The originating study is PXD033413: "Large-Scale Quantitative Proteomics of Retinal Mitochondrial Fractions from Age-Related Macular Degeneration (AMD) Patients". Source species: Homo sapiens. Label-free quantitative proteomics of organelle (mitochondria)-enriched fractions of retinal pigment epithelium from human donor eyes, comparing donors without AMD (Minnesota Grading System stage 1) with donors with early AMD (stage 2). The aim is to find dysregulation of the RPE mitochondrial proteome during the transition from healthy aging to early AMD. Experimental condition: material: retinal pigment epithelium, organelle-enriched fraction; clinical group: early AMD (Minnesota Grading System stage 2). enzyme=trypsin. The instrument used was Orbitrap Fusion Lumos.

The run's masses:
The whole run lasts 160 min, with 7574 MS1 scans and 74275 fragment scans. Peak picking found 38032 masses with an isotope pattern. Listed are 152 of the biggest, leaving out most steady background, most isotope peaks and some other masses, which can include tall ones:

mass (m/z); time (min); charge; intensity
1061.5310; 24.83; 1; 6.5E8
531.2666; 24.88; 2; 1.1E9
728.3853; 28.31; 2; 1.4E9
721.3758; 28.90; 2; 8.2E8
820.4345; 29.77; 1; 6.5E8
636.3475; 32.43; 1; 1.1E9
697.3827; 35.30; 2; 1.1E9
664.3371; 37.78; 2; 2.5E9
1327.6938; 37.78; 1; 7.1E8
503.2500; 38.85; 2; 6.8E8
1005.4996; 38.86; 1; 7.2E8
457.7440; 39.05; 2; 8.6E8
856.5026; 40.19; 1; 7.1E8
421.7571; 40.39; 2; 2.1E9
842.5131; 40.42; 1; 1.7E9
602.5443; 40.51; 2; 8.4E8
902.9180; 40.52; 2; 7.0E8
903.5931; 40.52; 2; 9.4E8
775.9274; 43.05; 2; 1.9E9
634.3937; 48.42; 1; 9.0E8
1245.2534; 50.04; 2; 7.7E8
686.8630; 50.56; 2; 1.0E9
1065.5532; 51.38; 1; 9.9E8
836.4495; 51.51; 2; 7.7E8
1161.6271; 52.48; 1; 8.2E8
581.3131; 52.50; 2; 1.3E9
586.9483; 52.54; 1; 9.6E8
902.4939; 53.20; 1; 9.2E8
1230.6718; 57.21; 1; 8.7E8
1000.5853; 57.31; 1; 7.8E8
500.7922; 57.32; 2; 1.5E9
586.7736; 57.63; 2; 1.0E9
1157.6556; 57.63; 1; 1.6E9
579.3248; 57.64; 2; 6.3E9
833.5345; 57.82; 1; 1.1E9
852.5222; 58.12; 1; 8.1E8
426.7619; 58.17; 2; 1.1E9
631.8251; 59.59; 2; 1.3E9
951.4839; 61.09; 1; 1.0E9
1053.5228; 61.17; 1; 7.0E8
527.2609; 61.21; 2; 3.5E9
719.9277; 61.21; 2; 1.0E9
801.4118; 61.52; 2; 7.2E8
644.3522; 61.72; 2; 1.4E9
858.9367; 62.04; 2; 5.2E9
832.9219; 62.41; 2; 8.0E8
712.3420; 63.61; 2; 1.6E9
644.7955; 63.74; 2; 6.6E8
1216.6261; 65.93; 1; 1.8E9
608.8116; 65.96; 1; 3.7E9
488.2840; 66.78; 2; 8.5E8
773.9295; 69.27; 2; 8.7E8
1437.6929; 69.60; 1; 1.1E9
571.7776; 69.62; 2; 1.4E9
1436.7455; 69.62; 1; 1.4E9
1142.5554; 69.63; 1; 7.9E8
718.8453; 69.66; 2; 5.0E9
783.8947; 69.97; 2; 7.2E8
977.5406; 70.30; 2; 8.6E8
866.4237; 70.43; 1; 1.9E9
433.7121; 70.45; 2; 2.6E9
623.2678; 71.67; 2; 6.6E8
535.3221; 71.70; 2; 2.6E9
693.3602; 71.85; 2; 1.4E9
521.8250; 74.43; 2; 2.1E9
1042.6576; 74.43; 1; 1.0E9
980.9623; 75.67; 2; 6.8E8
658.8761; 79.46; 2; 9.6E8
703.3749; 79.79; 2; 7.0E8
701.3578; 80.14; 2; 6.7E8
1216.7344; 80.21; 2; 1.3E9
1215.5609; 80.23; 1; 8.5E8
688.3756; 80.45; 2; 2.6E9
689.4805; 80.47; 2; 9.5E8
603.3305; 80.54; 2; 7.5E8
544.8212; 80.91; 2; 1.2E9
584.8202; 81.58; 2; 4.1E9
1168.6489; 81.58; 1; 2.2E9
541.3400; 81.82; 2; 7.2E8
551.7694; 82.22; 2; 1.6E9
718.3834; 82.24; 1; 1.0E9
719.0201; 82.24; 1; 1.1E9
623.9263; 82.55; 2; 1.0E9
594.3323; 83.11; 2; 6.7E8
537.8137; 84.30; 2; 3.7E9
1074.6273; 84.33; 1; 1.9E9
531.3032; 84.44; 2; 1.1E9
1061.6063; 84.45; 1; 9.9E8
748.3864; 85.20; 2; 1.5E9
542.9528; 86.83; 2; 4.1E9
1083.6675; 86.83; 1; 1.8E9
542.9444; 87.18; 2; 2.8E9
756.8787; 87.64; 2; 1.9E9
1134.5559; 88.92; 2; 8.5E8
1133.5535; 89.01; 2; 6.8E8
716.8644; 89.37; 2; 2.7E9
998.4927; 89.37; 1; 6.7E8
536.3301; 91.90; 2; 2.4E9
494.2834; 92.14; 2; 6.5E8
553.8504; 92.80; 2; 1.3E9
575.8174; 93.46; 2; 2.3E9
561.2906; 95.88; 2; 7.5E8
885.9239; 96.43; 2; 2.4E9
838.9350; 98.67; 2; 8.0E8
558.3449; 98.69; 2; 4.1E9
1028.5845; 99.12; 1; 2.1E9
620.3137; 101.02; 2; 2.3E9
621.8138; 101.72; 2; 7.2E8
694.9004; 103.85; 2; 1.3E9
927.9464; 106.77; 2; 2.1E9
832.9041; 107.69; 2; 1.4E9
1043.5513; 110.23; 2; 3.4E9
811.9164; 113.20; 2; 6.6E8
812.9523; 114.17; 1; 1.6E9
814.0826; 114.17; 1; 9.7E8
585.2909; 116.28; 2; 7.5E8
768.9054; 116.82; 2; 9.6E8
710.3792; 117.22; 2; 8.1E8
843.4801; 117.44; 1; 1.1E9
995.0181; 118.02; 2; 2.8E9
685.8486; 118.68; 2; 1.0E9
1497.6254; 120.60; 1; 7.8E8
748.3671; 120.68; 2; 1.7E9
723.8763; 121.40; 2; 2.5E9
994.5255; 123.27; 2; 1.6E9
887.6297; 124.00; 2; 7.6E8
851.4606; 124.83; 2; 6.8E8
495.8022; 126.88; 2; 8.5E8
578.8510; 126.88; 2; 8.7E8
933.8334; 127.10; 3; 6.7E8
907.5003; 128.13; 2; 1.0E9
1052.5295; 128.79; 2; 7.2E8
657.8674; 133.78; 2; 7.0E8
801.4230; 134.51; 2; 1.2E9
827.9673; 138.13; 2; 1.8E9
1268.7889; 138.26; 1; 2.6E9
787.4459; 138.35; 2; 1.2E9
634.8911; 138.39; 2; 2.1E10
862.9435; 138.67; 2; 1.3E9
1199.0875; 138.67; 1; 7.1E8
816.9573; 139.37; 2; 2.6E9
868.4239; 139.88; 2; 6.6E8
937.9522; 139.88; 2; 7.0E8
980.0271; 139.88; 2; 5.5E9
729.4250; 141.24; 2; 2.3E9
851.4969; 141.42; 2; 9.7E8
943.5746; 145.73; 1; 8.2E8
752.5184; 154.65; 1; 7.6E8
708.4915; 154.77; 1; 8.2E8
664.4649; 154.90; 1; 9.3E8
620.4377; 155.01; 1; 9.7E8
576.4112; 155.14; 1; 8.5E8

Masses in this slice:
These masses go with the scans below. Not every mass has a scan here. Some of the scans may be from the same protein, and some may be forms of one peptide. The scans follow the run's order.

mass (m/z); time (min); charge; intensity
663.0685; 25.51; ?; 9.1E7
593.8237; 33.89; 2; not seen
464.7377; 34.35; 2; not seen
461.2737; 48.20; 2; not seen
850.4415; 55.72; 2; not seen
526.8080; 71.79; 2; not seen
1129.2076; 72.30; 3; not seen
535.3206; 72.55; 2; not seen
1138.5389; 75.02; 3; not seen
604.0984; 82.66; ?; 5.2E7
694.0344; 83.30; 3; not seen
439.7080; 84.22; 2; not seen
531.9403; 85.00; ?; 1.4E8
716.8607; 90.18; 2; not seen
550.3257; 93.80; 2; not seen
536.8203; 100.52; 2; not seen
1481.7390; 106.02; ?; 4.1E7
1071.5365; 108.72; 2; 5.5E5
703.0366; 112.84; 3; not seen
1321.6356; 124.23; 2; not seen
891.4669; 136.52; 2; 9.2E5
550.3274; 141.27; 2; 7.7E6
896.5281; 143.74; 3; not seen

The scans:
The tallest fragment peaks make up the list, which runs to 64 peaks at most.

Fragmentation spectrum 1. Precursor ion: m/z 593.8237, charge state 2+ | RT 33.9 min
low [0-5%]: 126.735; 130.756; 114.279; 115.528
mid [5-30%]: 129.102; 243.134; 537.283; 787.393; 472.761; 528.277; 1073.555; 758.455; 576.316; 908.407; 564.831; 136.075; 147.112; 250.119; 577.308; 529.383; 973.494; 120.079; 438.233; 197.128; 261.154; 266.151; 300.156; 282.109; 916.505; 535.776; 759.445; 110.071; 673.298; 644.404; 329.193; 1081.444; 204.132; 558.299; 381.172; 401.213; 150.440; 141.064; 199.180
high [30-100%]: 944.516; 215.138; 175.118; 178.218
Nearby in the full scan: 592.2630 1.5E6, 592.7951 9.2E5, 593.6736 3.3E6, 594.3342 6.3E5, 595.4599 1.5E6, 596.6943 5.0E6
Proposed peptide: LEGENDLLKR, confident
Ion assignments: 175.118 [y1] | 215.138 [a2] | 243.134 [b2] | 300.156 [b3] | 472.761 [y8++] | 528.277 [y9-H2O++] | 529.383 [y4] | 537.283 [y9++] | 644.404 [y5] | 758.455 [y6] | 944.516 [y8] | 1073.555 [y9]

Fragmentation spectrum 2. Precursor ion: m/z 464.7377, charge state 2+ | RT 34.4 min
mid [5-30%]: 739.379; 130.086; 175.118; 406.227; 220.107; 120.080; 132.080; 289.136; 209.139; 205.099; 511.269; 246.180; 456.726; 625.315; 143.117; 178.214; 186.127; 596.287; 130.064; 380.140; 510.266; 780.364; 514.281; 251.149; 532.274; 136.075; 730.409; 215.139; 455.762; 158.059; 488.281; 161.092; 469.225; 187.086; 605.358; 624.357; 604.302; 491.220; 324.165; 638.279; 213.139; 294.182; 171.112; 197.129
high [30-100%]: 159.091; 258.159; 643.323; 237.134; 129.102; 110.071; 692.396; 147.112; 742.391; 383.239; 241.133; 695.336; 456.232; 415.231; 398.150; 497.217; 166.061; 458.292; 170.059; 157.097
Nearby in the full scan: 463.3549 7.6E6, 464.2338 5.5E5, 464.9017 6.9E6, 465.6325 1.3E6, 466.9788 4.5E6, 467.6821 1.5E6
Proposed peptide: WVEMHVK, confident
Ion assignments: 110.071 [immonium H] | 129.102 [y1-H2O] | 130.086 [y1-NH3] | 147.112 [y1] | 159.091 [immonium W] | 246.180 [y2] | 258.159 [a2] | 380.140 [int(EMH-H2O)] | 383.239 [y3] | 398.150 [int(EMH)] | 497.217 [int(VEMH)] | 514.281 [y4] | 625.315 [y5-H2O] | 643.323 [y5] | 742.391 [y6]

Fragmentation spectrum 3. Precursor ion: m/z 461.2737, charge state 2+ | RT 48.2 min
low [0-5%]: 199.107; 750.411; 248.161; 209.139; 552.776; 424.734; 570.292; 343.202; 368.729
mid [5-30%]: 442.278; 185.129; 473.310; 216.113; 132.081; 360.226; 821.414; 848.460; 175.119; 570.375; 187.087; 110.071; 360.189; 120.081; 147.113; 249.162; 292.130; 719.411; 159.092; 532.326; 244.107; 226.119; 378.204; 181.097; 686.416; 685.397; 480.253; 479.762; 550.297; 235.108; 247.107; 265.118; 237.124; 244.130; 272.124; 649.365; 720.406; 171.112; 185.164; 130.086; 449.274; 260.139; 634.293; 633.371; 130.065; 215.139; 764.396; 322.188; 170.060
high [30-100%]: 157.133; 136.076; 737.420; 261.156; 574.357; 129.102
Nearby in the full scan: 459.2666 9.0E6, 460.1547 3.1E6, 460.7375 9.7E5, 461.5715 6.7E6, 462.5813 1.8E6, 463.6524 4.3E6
Proposed peptide: ALYTLVNK, confident
Ion assignments: 129.102 [y1-H2O] | 130.086 [y1-NH3] | 136.076 [immonium Y] | 147.113 [y1] | 157.133 [a2] | 185.129 [b2] | 215.139 [int(TL)] | 237.124 [int(YT-CO)] | 244.130 [y2-NH3] | 247.107 [int(YT-H2O)] | 261.156 [y2] | 265.118 [int(YT)] | 343.202 [y3-NH3] | 360.226 [y3] | 378.204 [int(LYT)] | 473.310 [y4] | 574.357 [y5] | 719.411 [y6-H2O] | 737.420 [y6]

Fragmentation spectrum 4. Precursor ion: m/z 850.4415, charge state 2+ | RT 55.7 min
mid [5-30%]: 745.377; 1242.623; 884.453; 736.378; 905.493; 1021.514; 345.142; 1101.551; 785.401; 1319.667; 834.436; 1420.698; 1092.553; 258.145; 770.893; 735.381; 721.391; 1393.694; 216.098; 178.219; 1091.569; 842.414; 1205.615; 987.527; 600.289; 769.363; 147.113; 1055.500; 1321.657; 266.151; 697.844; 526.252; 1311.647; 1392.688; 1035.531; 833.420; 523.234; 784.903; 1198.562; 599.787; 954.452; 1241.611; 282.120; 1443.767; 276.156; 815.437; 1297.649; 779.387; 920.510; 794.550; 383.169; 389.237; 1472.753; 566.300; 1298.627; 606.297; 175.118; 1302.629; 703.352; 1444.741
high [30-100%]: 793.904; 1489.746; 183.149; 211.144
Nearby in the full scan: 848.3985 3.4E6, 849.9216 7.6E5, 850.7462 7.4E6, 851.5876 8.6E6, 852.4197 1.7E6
Proposed peptide: LPPATQAHYGGAFLT(+27.99)K, fairly confident
Ion assignments: 147.113 [y1] | 183.149 [a2] | 211.144 [b2] | 258.145 [y2-H2O] | 266.151 [int(PPA)] | 276.156 [y2] | 389.237 [y3] | 606.297 [int(PATQAH)] | 721.391 [y7] | 736.378 [y14-H2O++] | 745.377 [y14++] | 784.903 [y15-H2O++] | 785.401 [y15-H2O++ isotope] | 793.904 [y15++] | 884.453 [y8] | 1021.514 [y9] | 1092.553 [y10] | 1311.647 [b13] | 1321.657 [y12] | 1392.688 [y13] | 1393.694 [y13 isotope] | 1489.746 [y14]

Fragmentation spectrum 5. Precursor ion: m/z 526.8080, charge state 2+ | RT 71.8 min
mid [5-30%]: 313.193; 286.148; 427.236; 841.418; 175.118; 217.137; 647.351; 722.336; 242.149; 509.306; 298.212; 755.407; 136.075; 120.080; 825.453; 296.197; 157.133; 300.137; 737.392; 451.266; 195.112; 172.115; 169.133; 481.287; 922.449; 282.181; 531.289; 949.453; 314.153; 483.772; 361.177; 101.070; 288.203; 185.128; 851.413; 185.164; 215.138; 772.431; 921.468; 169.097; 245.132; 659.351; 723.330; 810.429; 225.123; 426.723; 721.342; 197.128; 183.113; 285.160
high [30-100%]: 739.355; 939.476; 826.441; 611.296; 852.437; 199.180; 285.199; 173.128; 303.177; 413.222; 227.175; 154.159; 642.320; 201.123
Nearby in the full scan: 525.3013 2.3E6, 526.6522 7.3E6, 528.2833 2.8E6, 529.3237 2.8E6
Proposed peptide: LLALQ(-17.03)LDQR, leaning
Ion assignments: 101.070 [immonium Q] | 175.118 [y1] | 199.180 [a2] | 227.175 [b2] | 286.148 [y2-NH3] | 298.212 [b3] | 303.177 [y2] | 531.289 [y4] | 642.320 [y5] | 737.392 [y6-H2O] | 755.407 [y6] | 826.441 [y7]

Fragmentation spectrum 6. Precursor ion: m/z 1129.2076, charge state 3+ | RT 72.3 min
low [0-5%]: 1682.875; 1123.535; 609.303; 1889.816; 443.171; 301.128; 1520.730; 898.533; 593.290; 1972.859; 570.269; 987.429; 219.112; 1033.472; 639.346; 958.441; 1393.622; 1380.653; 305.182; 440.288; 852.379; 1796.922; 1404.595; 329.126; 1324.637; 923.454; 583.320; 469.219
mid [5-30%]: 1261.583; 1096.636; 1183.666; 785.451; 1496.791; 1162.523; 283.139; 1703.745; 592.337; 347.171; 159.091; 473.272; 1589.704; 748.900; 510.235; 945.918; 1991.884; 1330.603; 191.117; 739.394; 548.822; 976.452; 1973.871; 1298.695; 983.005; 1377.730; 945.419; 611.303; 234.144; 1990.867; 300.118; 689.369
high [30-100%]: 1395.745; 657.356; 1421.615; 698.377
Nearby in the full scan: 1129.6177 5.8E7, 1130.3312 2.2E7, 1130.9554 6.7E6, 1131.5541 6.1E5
Proposed peptide: AFQYVETHGEVC(+57.02)PANWTPDSPTIKPSPAASK, confident
Ion assignments: 159.091 [immonium W] | 191.117 [a2] | 219.112 [b2] | 234.144 [y2] | 283.139 [int(PAN)] | 300.118 [int(PDS)] | 301.128 [int(NW)] | 305.182 [y3] | 329.126 [int(C(+57.02)PA)] | 347.171 [b3] | 440.288 [int(PTIK)] | 443.171 [int(C(+57.02)PAN)] | 469.219 [int(PANW)] | 473.272 [y5] | 510.235 [b4] | 548.822 [y11++] | 570.269 [int(PANWT)] | 592.337 [y12++] | 609.303 [b5] | 611.303 [int(PDSPTI)] | 639.346 [y7-H2O] | 657.356 [y7] | 689.369 [y14-H2O++] | 698.377 [y14++] | 748.900 [y15++] | 785.451 [y8] | 852.379 [b15++] | 898.533 [y9] | 945.419 [b16++] | 945.918 [b16++ isotope] | 958.441 [b8-H2O] | 976.452 [b8] | 983.005 [y19++] | 987.429 [b17-NH3++] | 1033.472 [b9] | 1096.636 [y11] | 1123.535 [prec-NH3+++] | 1162.523 [b10] | 1183.666 [y12] | 1261.583 [b11] | 1298.695 [y13] | 1324.637 [y25++] | 1377.730 [y14-H2O] | 1380.653 [y26-NH3++] | 1393.622 [a12] | 1395.745 [y14] | 1404.595 [b12-NH3] | 1421.615 [b12] | 1496.791 [y15] | 1589.704 [b14] | 1682.875 [y16] | 1703.745 [b15] | 1796.922 [y17] | 1889.816 [b16] | 1972.859 [b17-H2O] | 1973.871 [b17-H2O isotope] | 1990.867 [b17] | 1991.884 [b17 isotope]

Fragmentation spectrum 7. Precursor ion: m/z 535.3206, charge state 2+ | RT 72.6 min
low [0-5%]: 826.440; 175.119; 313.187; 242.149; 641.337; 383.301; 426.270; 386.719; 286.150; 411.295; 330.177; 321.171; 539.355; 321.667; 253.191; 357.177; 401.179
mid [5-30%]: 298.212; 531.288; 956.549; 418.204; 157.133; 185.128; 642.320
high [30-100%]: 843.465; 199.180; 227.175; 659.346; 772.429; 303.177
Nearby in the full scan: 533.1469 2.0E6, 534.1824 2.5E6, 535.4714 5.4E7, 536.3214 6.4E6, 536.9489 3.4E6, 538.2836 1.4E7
Proposed peptide: LLALQLDQR, confident
Ion assignments: 157.133 [int(LA-CO)] | 175.119 [y1] | 185.128 [int(LA)] | 199.180 [a2] | 227.175 [b2] | 242.149 [int(LQ)] | 286.150 [y2-NH3] | 298.212 [b3] | 303.177 [y2] | 313.187 [int(ALQ)] | 321.171 [y5-H2O++] | 321.667 [y5-NH3++] | 330.177 [y5++] | 357.177 [int(QLD)] | 383.301 [a4] | 386.719 [y6++] | 401.179 [y3-NH3] | 411.295 [b4] | 418.204 [y3] | 426.270 [int(LALQ)] | 531.288 [y4] | 539.355 [b5] | 641.337 [y5-H2O] | 642.320 [y5-NH3] | 659.346 [y5] | 772.429 [y6] | 826.440 [y7-NH3] | 843.465 [y7] | 956.549 [y8]

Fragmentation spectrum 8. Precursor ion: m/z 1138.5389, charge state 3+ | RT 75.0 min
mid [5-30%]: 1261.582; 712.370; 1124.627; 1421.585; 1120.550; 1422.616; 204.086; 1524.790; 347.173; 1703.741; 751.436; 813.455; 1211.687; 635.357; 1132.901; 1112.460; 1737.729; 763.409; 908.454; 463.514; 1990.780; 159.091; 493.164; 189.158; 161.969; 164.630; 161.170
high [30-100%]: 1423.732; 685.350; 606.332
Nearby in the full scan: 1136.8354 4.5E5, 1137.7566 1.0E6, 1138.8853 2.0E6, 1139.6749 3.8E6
Proposed peptide: AFQYVETHGEVC(+57.02)PANWTPDSPTIKPS(+27.99)PAASK, doubtful or AFQYVETHGEVC(+57.02)PANWTPDSPTIKPSPAAS(+27.99)K, doubtful
Too few site-determining ions to place the modification firmly.
Ion assignments (best match): 159.091 [immonium W] | 347.173 [b3] | 606.332 [y12++] | 685.350 [y7] | 712.370 [y14++] | 813.455 [y8] | 1124.627 [y11] | 1261.582 [b11] | 1423.732 [y14] | 1524.790 [y15] | 1703.741 [b15]

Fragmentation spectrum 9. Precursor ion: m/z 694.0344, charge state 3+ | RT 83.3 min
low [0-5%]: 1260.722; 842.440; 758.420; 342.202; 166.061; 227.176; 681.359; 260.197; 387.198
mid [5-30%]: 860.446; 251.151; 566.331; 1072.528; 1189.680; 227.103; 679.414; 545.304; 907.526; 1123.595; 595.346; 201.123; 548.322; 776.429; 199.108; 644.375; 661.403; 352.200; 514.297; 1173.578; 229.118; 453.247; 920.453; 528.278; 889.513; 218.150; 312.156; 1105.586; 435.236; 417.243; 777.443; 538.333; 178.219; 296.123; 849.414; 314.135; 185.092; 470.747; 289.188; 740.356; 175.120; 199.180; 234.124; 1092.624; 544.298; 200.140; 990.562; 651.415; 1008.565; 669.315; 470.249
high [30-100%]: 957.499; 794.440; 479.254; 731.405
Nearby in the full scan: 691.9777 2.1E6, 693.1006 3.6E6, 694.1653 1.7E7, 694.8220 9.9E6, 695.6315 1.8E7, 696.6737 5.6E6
Proposed peptide: LHTTLLDITDPQ(+0.98)SVQQAAK, confident
Ion assignments: 199.108 [int(PQ(+0.98)-CO)] | 199.180 [int(LL-CO)] | 200.140 [y2-H2O] | 201.123 [y2-NH3] | 218.150 [y2] | 227.103 [int(PQ(+0.98))] | 227.176 [int(LL)] | 229.118 [int(LD)] | 251.151 [b2] | 289.188 [y3] | 296.123 [int(TDP-H2O)] | 314.135 [int(TDP)] | 342.202 [int(LLD)] | 352.200 [b3] | 417.243 [y4] | 435.236 [b4-H2O] | 453.247 [b4] | 470.249 [y9-H2O++] | 470.747 [y9-NH3++] | 479.254 [y9++] | 528.278 [y5-NH3] | 538.333 [a5] | 545.304 [y5] | 548.322 [b5-H2O] | 566.331 [b5] | 644.375 [y6] | 651.415 [a6] | 661.403 [b6-H2O] | 679.414 [b6] | 731.405 [y7] | 776.429 [b7-H2O] | 794.440 [b7] | 842.440 [y8-H2O] | 860.446 [y8] | 889.513 [b8-H2O] | 907.526 [b8] | 957.499 [y9] | 990.562 [b9-H2O] | 1008.565 [b9] | 1072.528 [y10] | 1105.586 [b10-H2O] | 1123.595 [b10] | 1173.578 [y11]

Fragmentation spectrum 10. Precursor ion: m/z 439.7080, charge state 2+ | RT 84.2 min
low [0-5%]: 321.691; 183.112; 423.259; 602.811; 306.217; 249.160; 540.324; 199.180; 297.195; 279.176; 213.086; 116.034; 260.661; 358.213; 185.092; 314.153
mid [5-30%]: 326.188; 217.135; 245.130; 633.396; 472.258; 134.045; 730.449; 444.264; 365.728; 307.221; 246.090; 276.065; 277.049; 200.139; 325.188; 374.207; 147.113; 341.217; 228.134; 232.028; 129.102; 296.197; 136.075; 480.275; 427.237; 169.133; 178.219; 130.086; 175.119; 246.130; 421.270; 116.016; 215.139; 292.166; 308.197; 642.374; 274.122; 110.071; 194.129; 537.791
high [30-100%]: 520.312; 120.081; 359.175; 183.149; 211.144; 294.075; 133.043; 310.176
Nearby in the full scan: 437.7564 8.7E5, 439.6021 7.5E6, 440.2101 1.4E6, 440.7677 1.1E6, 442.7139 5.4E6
Proposed peptide: IMNLIC(+57.02)D, fairly confident
Ion assignments: 116.034 [y1-H2O] | 133.043 [immonium C(cam)] | 134.045 [y1] | 217.135 [a2] | 245.130 [b2] | 276.065 [y2-H2O] | 294.075 [y2] | 341.217 [int(NLI)] | 359.175 [b3] | 444.264 [a4] | 472.258 [b4]

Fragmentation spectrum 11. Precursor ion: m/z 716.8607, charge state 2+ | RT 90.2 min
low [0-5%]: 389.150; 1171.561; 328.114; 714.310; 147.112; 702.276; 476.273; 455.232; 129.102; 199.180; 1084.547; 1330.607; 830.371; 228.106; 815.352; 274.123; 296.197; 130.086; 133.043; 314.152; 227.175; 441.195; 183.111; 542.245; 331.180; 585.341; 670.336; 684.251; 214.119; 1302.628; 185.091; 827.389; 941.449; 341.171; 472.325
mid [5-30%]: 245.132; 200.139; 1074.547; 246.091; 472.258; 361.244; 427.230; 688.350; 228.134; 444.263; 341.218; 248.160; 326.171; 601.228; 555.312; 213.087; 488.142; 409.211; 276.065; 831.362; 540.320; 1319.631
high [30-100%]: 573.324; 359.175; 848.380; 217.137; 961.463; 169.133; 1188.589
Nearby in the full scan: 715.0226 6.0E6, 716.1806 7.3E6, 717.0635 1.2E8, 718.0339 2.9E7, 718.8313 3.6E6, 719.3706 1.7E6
Against scan 10, the neutral mass is about 554.31 Da heavier. Recurring here: that scan's b2, b3 and b4. Moved by the same mass: that scan's y1 to 688.350 (y6 here), y2 to 848.380 (y7 here).
Proposed peptide: IMNLIC(+57.02)DPDLTK, confident
Ion assignments: 129.102 [y1-H2O] | 130.086 [y1-NH3] | 133.043 [immonium C(cam)] | 147.112 [y1] | 185.091 [int(DP-CO)] | 199.180 [int(LI-CO)] | 200.139 [int(NL-CO)] | 213.087 [int(DP)] | 217.137 [a2] | 227.175 [int(LI)] | 228.134 [int(NL)] | 245.132 [b2] | 246.091 [int(MN)] | 248.160 [y2] | 274.123 [int(IC(+57.02))] | 276.065 [int(C(+57.02)D)] | 326.171 [int(PDL)] | 328.114 [int(DPD)] | 331.180 [a3] | 341.218 [int(NLI)] | 359.175 [b3] | 361.244 [y3] | 389.150 [int(IC(+57.02)D)] | 441.195 [int(DPDL)] | 444.263 [a4] | 455.232 [b4-NH3] | 472.258 [b4] | 476.273 [y4] | 488.142 [int(C(+57.02)DPD)] | 555.312 [y5-H2O] | 573.324 [y5] | 585.341 [b5] | 670.336 [y6-H2O] | 688.350 [y6] | 830.371 [y7-H2O] | 831.362 [y7-NH3] | 848.380 [y7] | 961.463 [y8] | 1074.547 [y9] | 1171.561 [y10-NH3] | 1188.589 [y10] | 1319.631 [y11]

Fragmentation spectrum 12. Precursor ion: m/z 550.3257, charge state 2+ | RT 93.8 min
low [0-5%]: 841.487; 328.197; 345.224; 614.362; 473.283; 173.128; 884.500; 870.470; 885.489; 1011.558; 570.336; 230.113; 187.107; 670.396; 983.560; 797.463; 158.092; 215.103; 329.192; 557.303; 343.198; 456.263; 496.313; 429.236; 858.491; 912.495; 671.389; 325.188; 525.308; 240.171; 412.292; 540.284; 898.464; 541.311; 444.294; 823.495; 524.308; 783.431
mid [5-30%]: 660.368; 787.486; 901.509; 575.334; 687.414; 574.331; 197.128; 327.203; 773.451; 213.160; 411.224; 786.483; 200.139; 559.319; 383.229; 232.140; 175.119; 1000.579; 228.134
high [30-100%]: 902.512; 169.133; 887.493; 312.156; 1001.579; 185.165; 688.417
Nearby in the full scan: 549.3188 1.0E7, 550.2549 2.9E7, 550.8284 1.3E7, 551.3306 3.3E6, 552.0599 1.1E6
Proposed peptide: VINITS(+27.99)VLGR, fairly confident
Ion assignments: 158.092 [y1-NH3] | 175.119 [y1] | 185.165 [a2] | 213.160 [b2] | 232.140 [y2] | 327.203 [b3] | 328.197 [y3-NH3] | 345.224 [y3] | 429.236 [int(ITS(+27.99)V)] | 444.294 [y4] | 524.308 [b5-NH3] | 541.311 [y5-H2O] | 559.319 [y5] | 660.368 [y6] | 773.451 [y7] | 870.470 [y8-NH3] | 887.493 [y8] | 983.560 [y9-NH3] | 1000.579 [y9]

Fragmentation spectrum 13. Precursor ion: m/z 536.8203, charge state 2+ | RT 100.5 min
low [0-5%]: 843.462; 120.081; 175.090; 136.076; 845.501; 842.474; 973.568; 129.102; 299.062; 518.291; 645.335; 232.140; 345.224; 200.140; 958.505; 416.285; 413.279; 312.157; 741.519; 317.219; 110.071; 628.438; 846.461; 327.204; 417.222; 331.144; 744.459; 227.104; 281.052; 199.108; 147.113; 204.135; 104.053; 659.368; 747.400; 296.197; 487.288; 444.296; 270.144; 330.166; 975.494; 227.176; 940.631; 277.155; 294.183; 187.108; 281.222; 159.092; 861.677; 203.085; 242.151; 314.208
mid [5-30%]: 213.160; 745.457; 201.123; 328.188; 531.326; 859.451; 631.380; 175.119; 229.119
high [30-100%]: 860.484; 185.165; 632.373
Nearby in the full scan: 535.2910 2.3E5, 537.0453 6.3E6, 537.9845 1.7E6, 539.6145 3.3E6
Compared with scan 12, the neutral mass is about 27.01 Da lighter. Shared peaks include scan 12's b2, y1, y2, y3 and y4. Shifted by that mass: scan 12's y8 to 860.484, y9 to 973.568.
Proposed peptide: VIN(+0.98)ITSVLGR, confident
Ion assignments: 175.119 [y1] | 185.165 [a2] | 187.108 [int(SV)] | 201.123 [int(IN(+0.98)-CO)] | 213.160 [b2] | 229.119 [int(IN(+0.98))] | 232.140 [y2] | 312.157 [int(N(+0.98)IT-H2O)] | 328.188 [b3] | 330.166 [int(N(+0.98)IT)] | 345.224 [y3] | 444.296 [y4] | 487.288 [y9++] | 531.326 [y5] | 632.373 [y6] | 745.457 [y7] | 842.474 [y8-H2O] | 843.462 [y8-NH3] | 860.484 [y8] | 973.568 [y9]

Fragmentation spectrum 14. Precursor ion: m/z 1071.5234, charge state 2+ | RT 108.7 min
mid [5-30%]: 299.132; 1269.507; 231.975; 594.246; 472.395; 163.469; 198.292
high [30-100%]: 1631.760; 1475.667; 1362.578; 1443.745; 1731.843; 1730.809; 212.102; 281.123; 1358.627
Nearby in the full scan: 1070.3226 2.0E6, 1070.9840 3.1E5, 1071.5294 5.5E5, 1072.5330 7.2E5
Proposed peptide: NPSIVGVLC(+57.02)TD(-18.01)SQGLNLGC(+57.02)R, doubtful or NPSIVGVLC(+57.02)T(-18.01)DSQGLNLGC(+57.02)R, doubtful or NPSIVGVLC(+57.02)TDS(-18.01)QGLNLGC(+57.02)R, doubtful
Too few site-determining ions to place the modification firmly.
Ion assignments (best match): 212.102 [b2] | 281.123 [b3-H2O] | 299.132 [b3] | 1362.578 [y12] | 1475.667 [y13] | 1631.760 [y15] | 1730.809 [y16]

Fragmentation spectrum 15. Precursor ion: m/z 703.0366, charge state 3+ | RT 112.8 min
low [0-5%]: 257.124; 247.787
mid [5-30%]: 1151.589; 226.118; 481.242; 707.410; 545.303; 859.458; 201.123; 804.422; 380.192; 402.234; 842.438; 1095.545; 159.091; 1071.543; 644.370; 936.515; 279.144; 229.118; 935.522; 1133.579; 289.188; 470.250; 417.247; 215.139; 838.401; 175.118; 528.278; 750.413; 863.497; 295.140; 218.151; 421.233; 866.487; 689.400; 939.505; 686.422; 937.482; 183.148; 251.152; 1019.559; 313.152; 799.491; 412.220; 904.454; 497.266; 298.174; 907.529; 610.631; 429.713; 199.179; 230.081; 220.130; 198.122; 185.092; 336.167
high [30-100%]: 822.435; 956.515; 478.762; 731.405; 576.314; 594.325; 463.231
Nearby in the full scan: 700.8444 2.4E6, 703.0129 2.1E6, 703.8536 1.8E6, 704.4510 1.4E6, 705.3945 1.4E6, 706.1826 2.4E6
Against scan 9, the neutral mass is about 27.01 Da heavier. The peaks in common include that scan's y2, y3, y4, y5, y6 and y7.
Proposed peptide: (+27.99)-LHTTLLDITDPQSVQQAAK, fairly confident
Ion assignments: 198.122 [int(PQ-CO)] | 201.123 [y2-NH3] | 215.139 [int(TL)] | 218.151 [y2] | 226.118 [int(PQ)] | 229.118 [int(LD)] | 251.152 [a2] | 257.124 [int(QQ)] | 279.144 [b2] | 289.188 [y3] | 295.140 [int(PQS-H2O)] | 313.152 [int(PQS)] | 380.192 [b3] | 412.220 [int(PQSV)] | 417.247 [y4] | 421.233 [y8-H2O++] | 463.231 [b4-H2O] | 470.250 [y9-NH3++] | 478.762 [y9++] | 481.242 [b4] | 528.278 [y5-NH3] | 545.303 [y5] | 576.314 [b5-H2O] | 594.325 [b5] | 644.370 [y6] | 689.400 [b6-H2O] | 707.410 [b6] | 731.405 [y7] | 804.422 [b7-H2O] | 822.435 [b7] | 842.438 [y8-NH3] | 859.458 [y8] | 907.529 [a8] | 935.522 [b8] | 956.515 [y9] | 1071.543 [y10] | 1133.579 [b10-H2O] | 1151.589 [b10]

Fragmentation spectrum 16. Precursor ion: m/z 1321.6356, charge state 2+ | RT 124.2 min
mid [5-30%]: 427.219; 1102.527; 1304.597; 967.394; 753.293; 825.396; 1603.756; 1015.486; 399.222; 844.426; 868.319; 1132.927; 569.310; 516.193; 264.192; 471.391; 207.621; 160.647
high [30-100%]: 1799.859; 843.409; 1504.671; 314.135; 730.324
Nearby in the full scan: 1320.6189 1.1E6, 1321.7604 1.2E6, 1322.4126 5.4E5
Proposed peptide: LTSDPTDIPVVC(+57.02)LESDN(-17.03)GNIMIQK, doubtful or LTSDPTDIPVVC(+57.02)LESDNGN(-17.03)IMIQK, doubtful or LTSDPTDIPVVC(+57.02)LESDNGNIMIQ(-17.03)K, doubtful
Too few site-determining ions to place the modification firmly.
Ion assignments (best match): 314.135 [int(DPT)] | 427.219 [int(PTDI)] | 569.310 [int(PVVC(+57.02)L)] | 730.324 [b7] | 825.396 [b8-H2O] | 843.409 [b8] | 1015.486 [y9] | 1102.527 [y10] | 1504.671 [y13] | 1603.756 [y14] | 1799.859 [y16]

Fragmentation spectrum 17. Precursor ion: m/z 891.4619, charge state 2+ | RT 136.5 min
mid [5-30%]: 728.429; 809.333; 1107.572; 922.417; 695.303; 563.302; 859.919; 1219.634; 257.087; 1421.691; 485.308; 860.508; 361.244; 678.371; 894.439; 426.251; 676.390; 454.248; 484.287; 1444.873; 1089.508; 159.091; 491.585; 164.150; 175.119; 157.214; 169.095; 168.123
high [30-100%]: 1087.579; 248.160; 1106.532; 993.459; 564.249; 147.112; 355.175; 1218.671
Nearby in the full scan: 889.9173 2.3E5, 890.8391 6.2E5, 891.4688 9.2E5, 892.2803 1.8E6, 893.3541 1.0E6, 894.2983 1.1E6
Proposed peptide: (+27.99)-NGGLGHMNIALLSDLTK, leaning
Ion assignments: 147.112 [y1] | 248.160 [y2] | 257.087 [b3] | 361.244 [y3] | 563.302 [y5] | 564.249 [b6] | 676.390 [y6] | 678.371 [y12++] | 695.303 [b7] | 809.333 [b8] | 860.508 [y8] | 922.417 [b9] | 993.459 [b10] | 1089.508 [b11-NH3] | 1106.532 [b11] | 1218.671 [y11] | 1219.634 [b12] | 1421.691 [b14]

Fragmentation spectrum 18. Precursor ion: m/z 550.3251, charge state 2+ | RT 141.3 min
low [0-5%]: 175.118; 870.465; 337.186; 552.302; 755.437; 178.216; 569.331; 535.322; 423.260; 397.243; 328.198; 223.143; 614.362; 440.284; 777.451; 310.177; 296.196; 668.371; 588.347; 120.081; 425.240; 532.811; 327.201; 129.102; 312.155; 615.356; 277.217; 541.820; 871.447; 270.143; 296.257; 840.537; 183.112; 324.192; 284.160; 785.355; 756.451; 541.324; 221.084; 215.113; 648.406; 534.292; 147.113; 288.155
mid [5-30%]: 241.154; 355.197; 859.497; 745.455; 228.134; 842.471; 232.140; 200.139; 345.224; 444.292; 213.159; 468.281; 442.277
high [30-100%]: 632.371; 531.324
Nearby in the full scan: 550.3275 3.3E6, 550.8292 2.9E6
Same precursor as scan 12, but 47 min later. A modification may sit on another residue here, which would move the fragments between the two sites. Recurring here: scan 12's y1, y2, y3 and y4.
Proposed peptide: (+27.99)-VINITSVLGR, leaning
Ion assignments: 175.118 [y1] | 200.139 [int(IN-CO)] | 213.159 [a2] | 215.113 [y2-NH3] | 223.143 [b2-H2O] | 228.134 [int(IN)] | 232.140 [y2] | 241.154 [b2] | 270.143 [int(TSV-H2O)] | 288.155 [int(TSV)] | 327.201 [a3] | 328.198 [y3-NH3] | 337.186 [b3-H2O] | 345.224 [y3] | 355.197 [b3] | 440.284 [a4] | 444.292 [y4] | 468.281 [b4] | 531.324 [y5] | 541.324 [prec-H2O++] | 552.302 [b5-NH3] | 569.331 [b5] | 614.362 [y6-H2O] | 632.371 [y6] | 745.455 [y7] | 842.471 [y8-NH3] | 859.497 [y8]

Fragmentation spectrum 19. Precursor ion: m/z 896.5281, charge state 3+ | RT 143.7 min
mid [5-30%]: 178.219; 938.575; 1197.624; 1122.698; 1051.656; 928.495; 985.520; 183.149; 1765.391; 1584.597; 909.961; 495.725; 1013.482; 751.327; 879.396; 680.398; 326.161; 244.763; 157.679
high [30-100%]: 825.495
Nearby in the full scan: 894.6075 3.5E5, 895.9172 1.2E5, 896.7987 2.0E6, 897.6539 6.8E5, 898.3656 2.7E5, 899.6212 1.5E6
Proposed peptide: RVLNVNTMGPIGVTLALLPLLQQAR, fairly confident
Ion assignments: 825.495 [y7] | 928.495 [b8] | 938.575 [y8] | 985.520 [b9] | 1051.656 [y9] | 1122.698 [y10]

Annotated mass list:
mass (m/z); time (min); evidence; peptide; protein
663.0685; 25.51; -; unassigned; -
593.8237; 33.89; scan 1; LEGENDLLKR; CALCOCO2
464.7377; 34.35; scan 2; WVEMHVK; RDH5
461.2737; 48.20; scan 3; ALYTLVNK; MRPS27
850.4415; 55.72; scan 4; LPPATQAHYGGAFLT(+27.99)K; RDH5
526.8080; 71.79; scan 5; LLALQ(-17.03)LDQR (uncertain); RDH5, if the peptide is right
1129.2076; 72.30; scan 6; AFQYVETHGEVC(+57.02)PANWTPDSPTIKPSPAASK; PRDX3
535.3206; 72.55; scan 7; LLALQLDQR; RDH5
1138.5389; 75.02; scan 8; AFQYVETHGEVC(+57.02)PANWTPDSPTIKPS(+27.99)PAASK (only a guess); PRDX3, if the peptide is right
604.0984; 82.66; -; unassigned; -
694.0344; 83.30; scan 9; LHTTLLDITDPQ(+0.98)SVQQAAK; RDH5
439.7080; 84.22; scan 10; IMNLIC(+57.02)D; RDH5
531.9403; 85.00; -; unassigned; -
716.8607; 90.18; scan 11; IMNLIC(+57.02)DPDLTK; RDH5
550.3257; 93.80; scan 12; VINITS(+27.99)VLGR; RDH5
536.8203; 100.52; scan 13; VIN(+0.98)ITSVLGR; RDH5
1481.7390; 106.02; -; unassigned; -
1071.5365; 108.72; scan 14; NPSIVGVLC(+57.02)TD(-18.01)SQGLNLGC(+57.02)R (only a guess); LAMTOR5, if the peptide is right
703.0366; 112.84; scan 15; (+27.99)-LHTTLLDITDPQSVQQAAK; RDH5
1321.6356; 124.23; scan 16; LTSDPTDIPVVC(+57.02)LESDN(-17.03)GNIMIQK (only a guess); LAMTOR5, if the peptide is right
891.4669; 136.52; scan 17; (+27.99)-NGGLGHMNIALLSDLTK (uncertain); PRDX3, if the peptide is right
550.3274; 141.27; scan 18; (+27.99)-VINITSVLGR (uncertain); RDH5, if the peptide is right
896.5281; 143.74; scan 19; RVLNVNTMGPIGVTLALLPLLQQAR; RDH5

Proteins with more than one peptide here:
- Scans 2, 4, 7, 9, 10, 11, 12, 13, 15 and 19: 8 peptides of Retinol dehydrogenase 5 (RDH5, Q92781). These scans cover residues 43-51, 76-101, 131-155, 158-167, 229-244 and 252-263 of its 318 residues. Scans 5 and 18 may belong here too.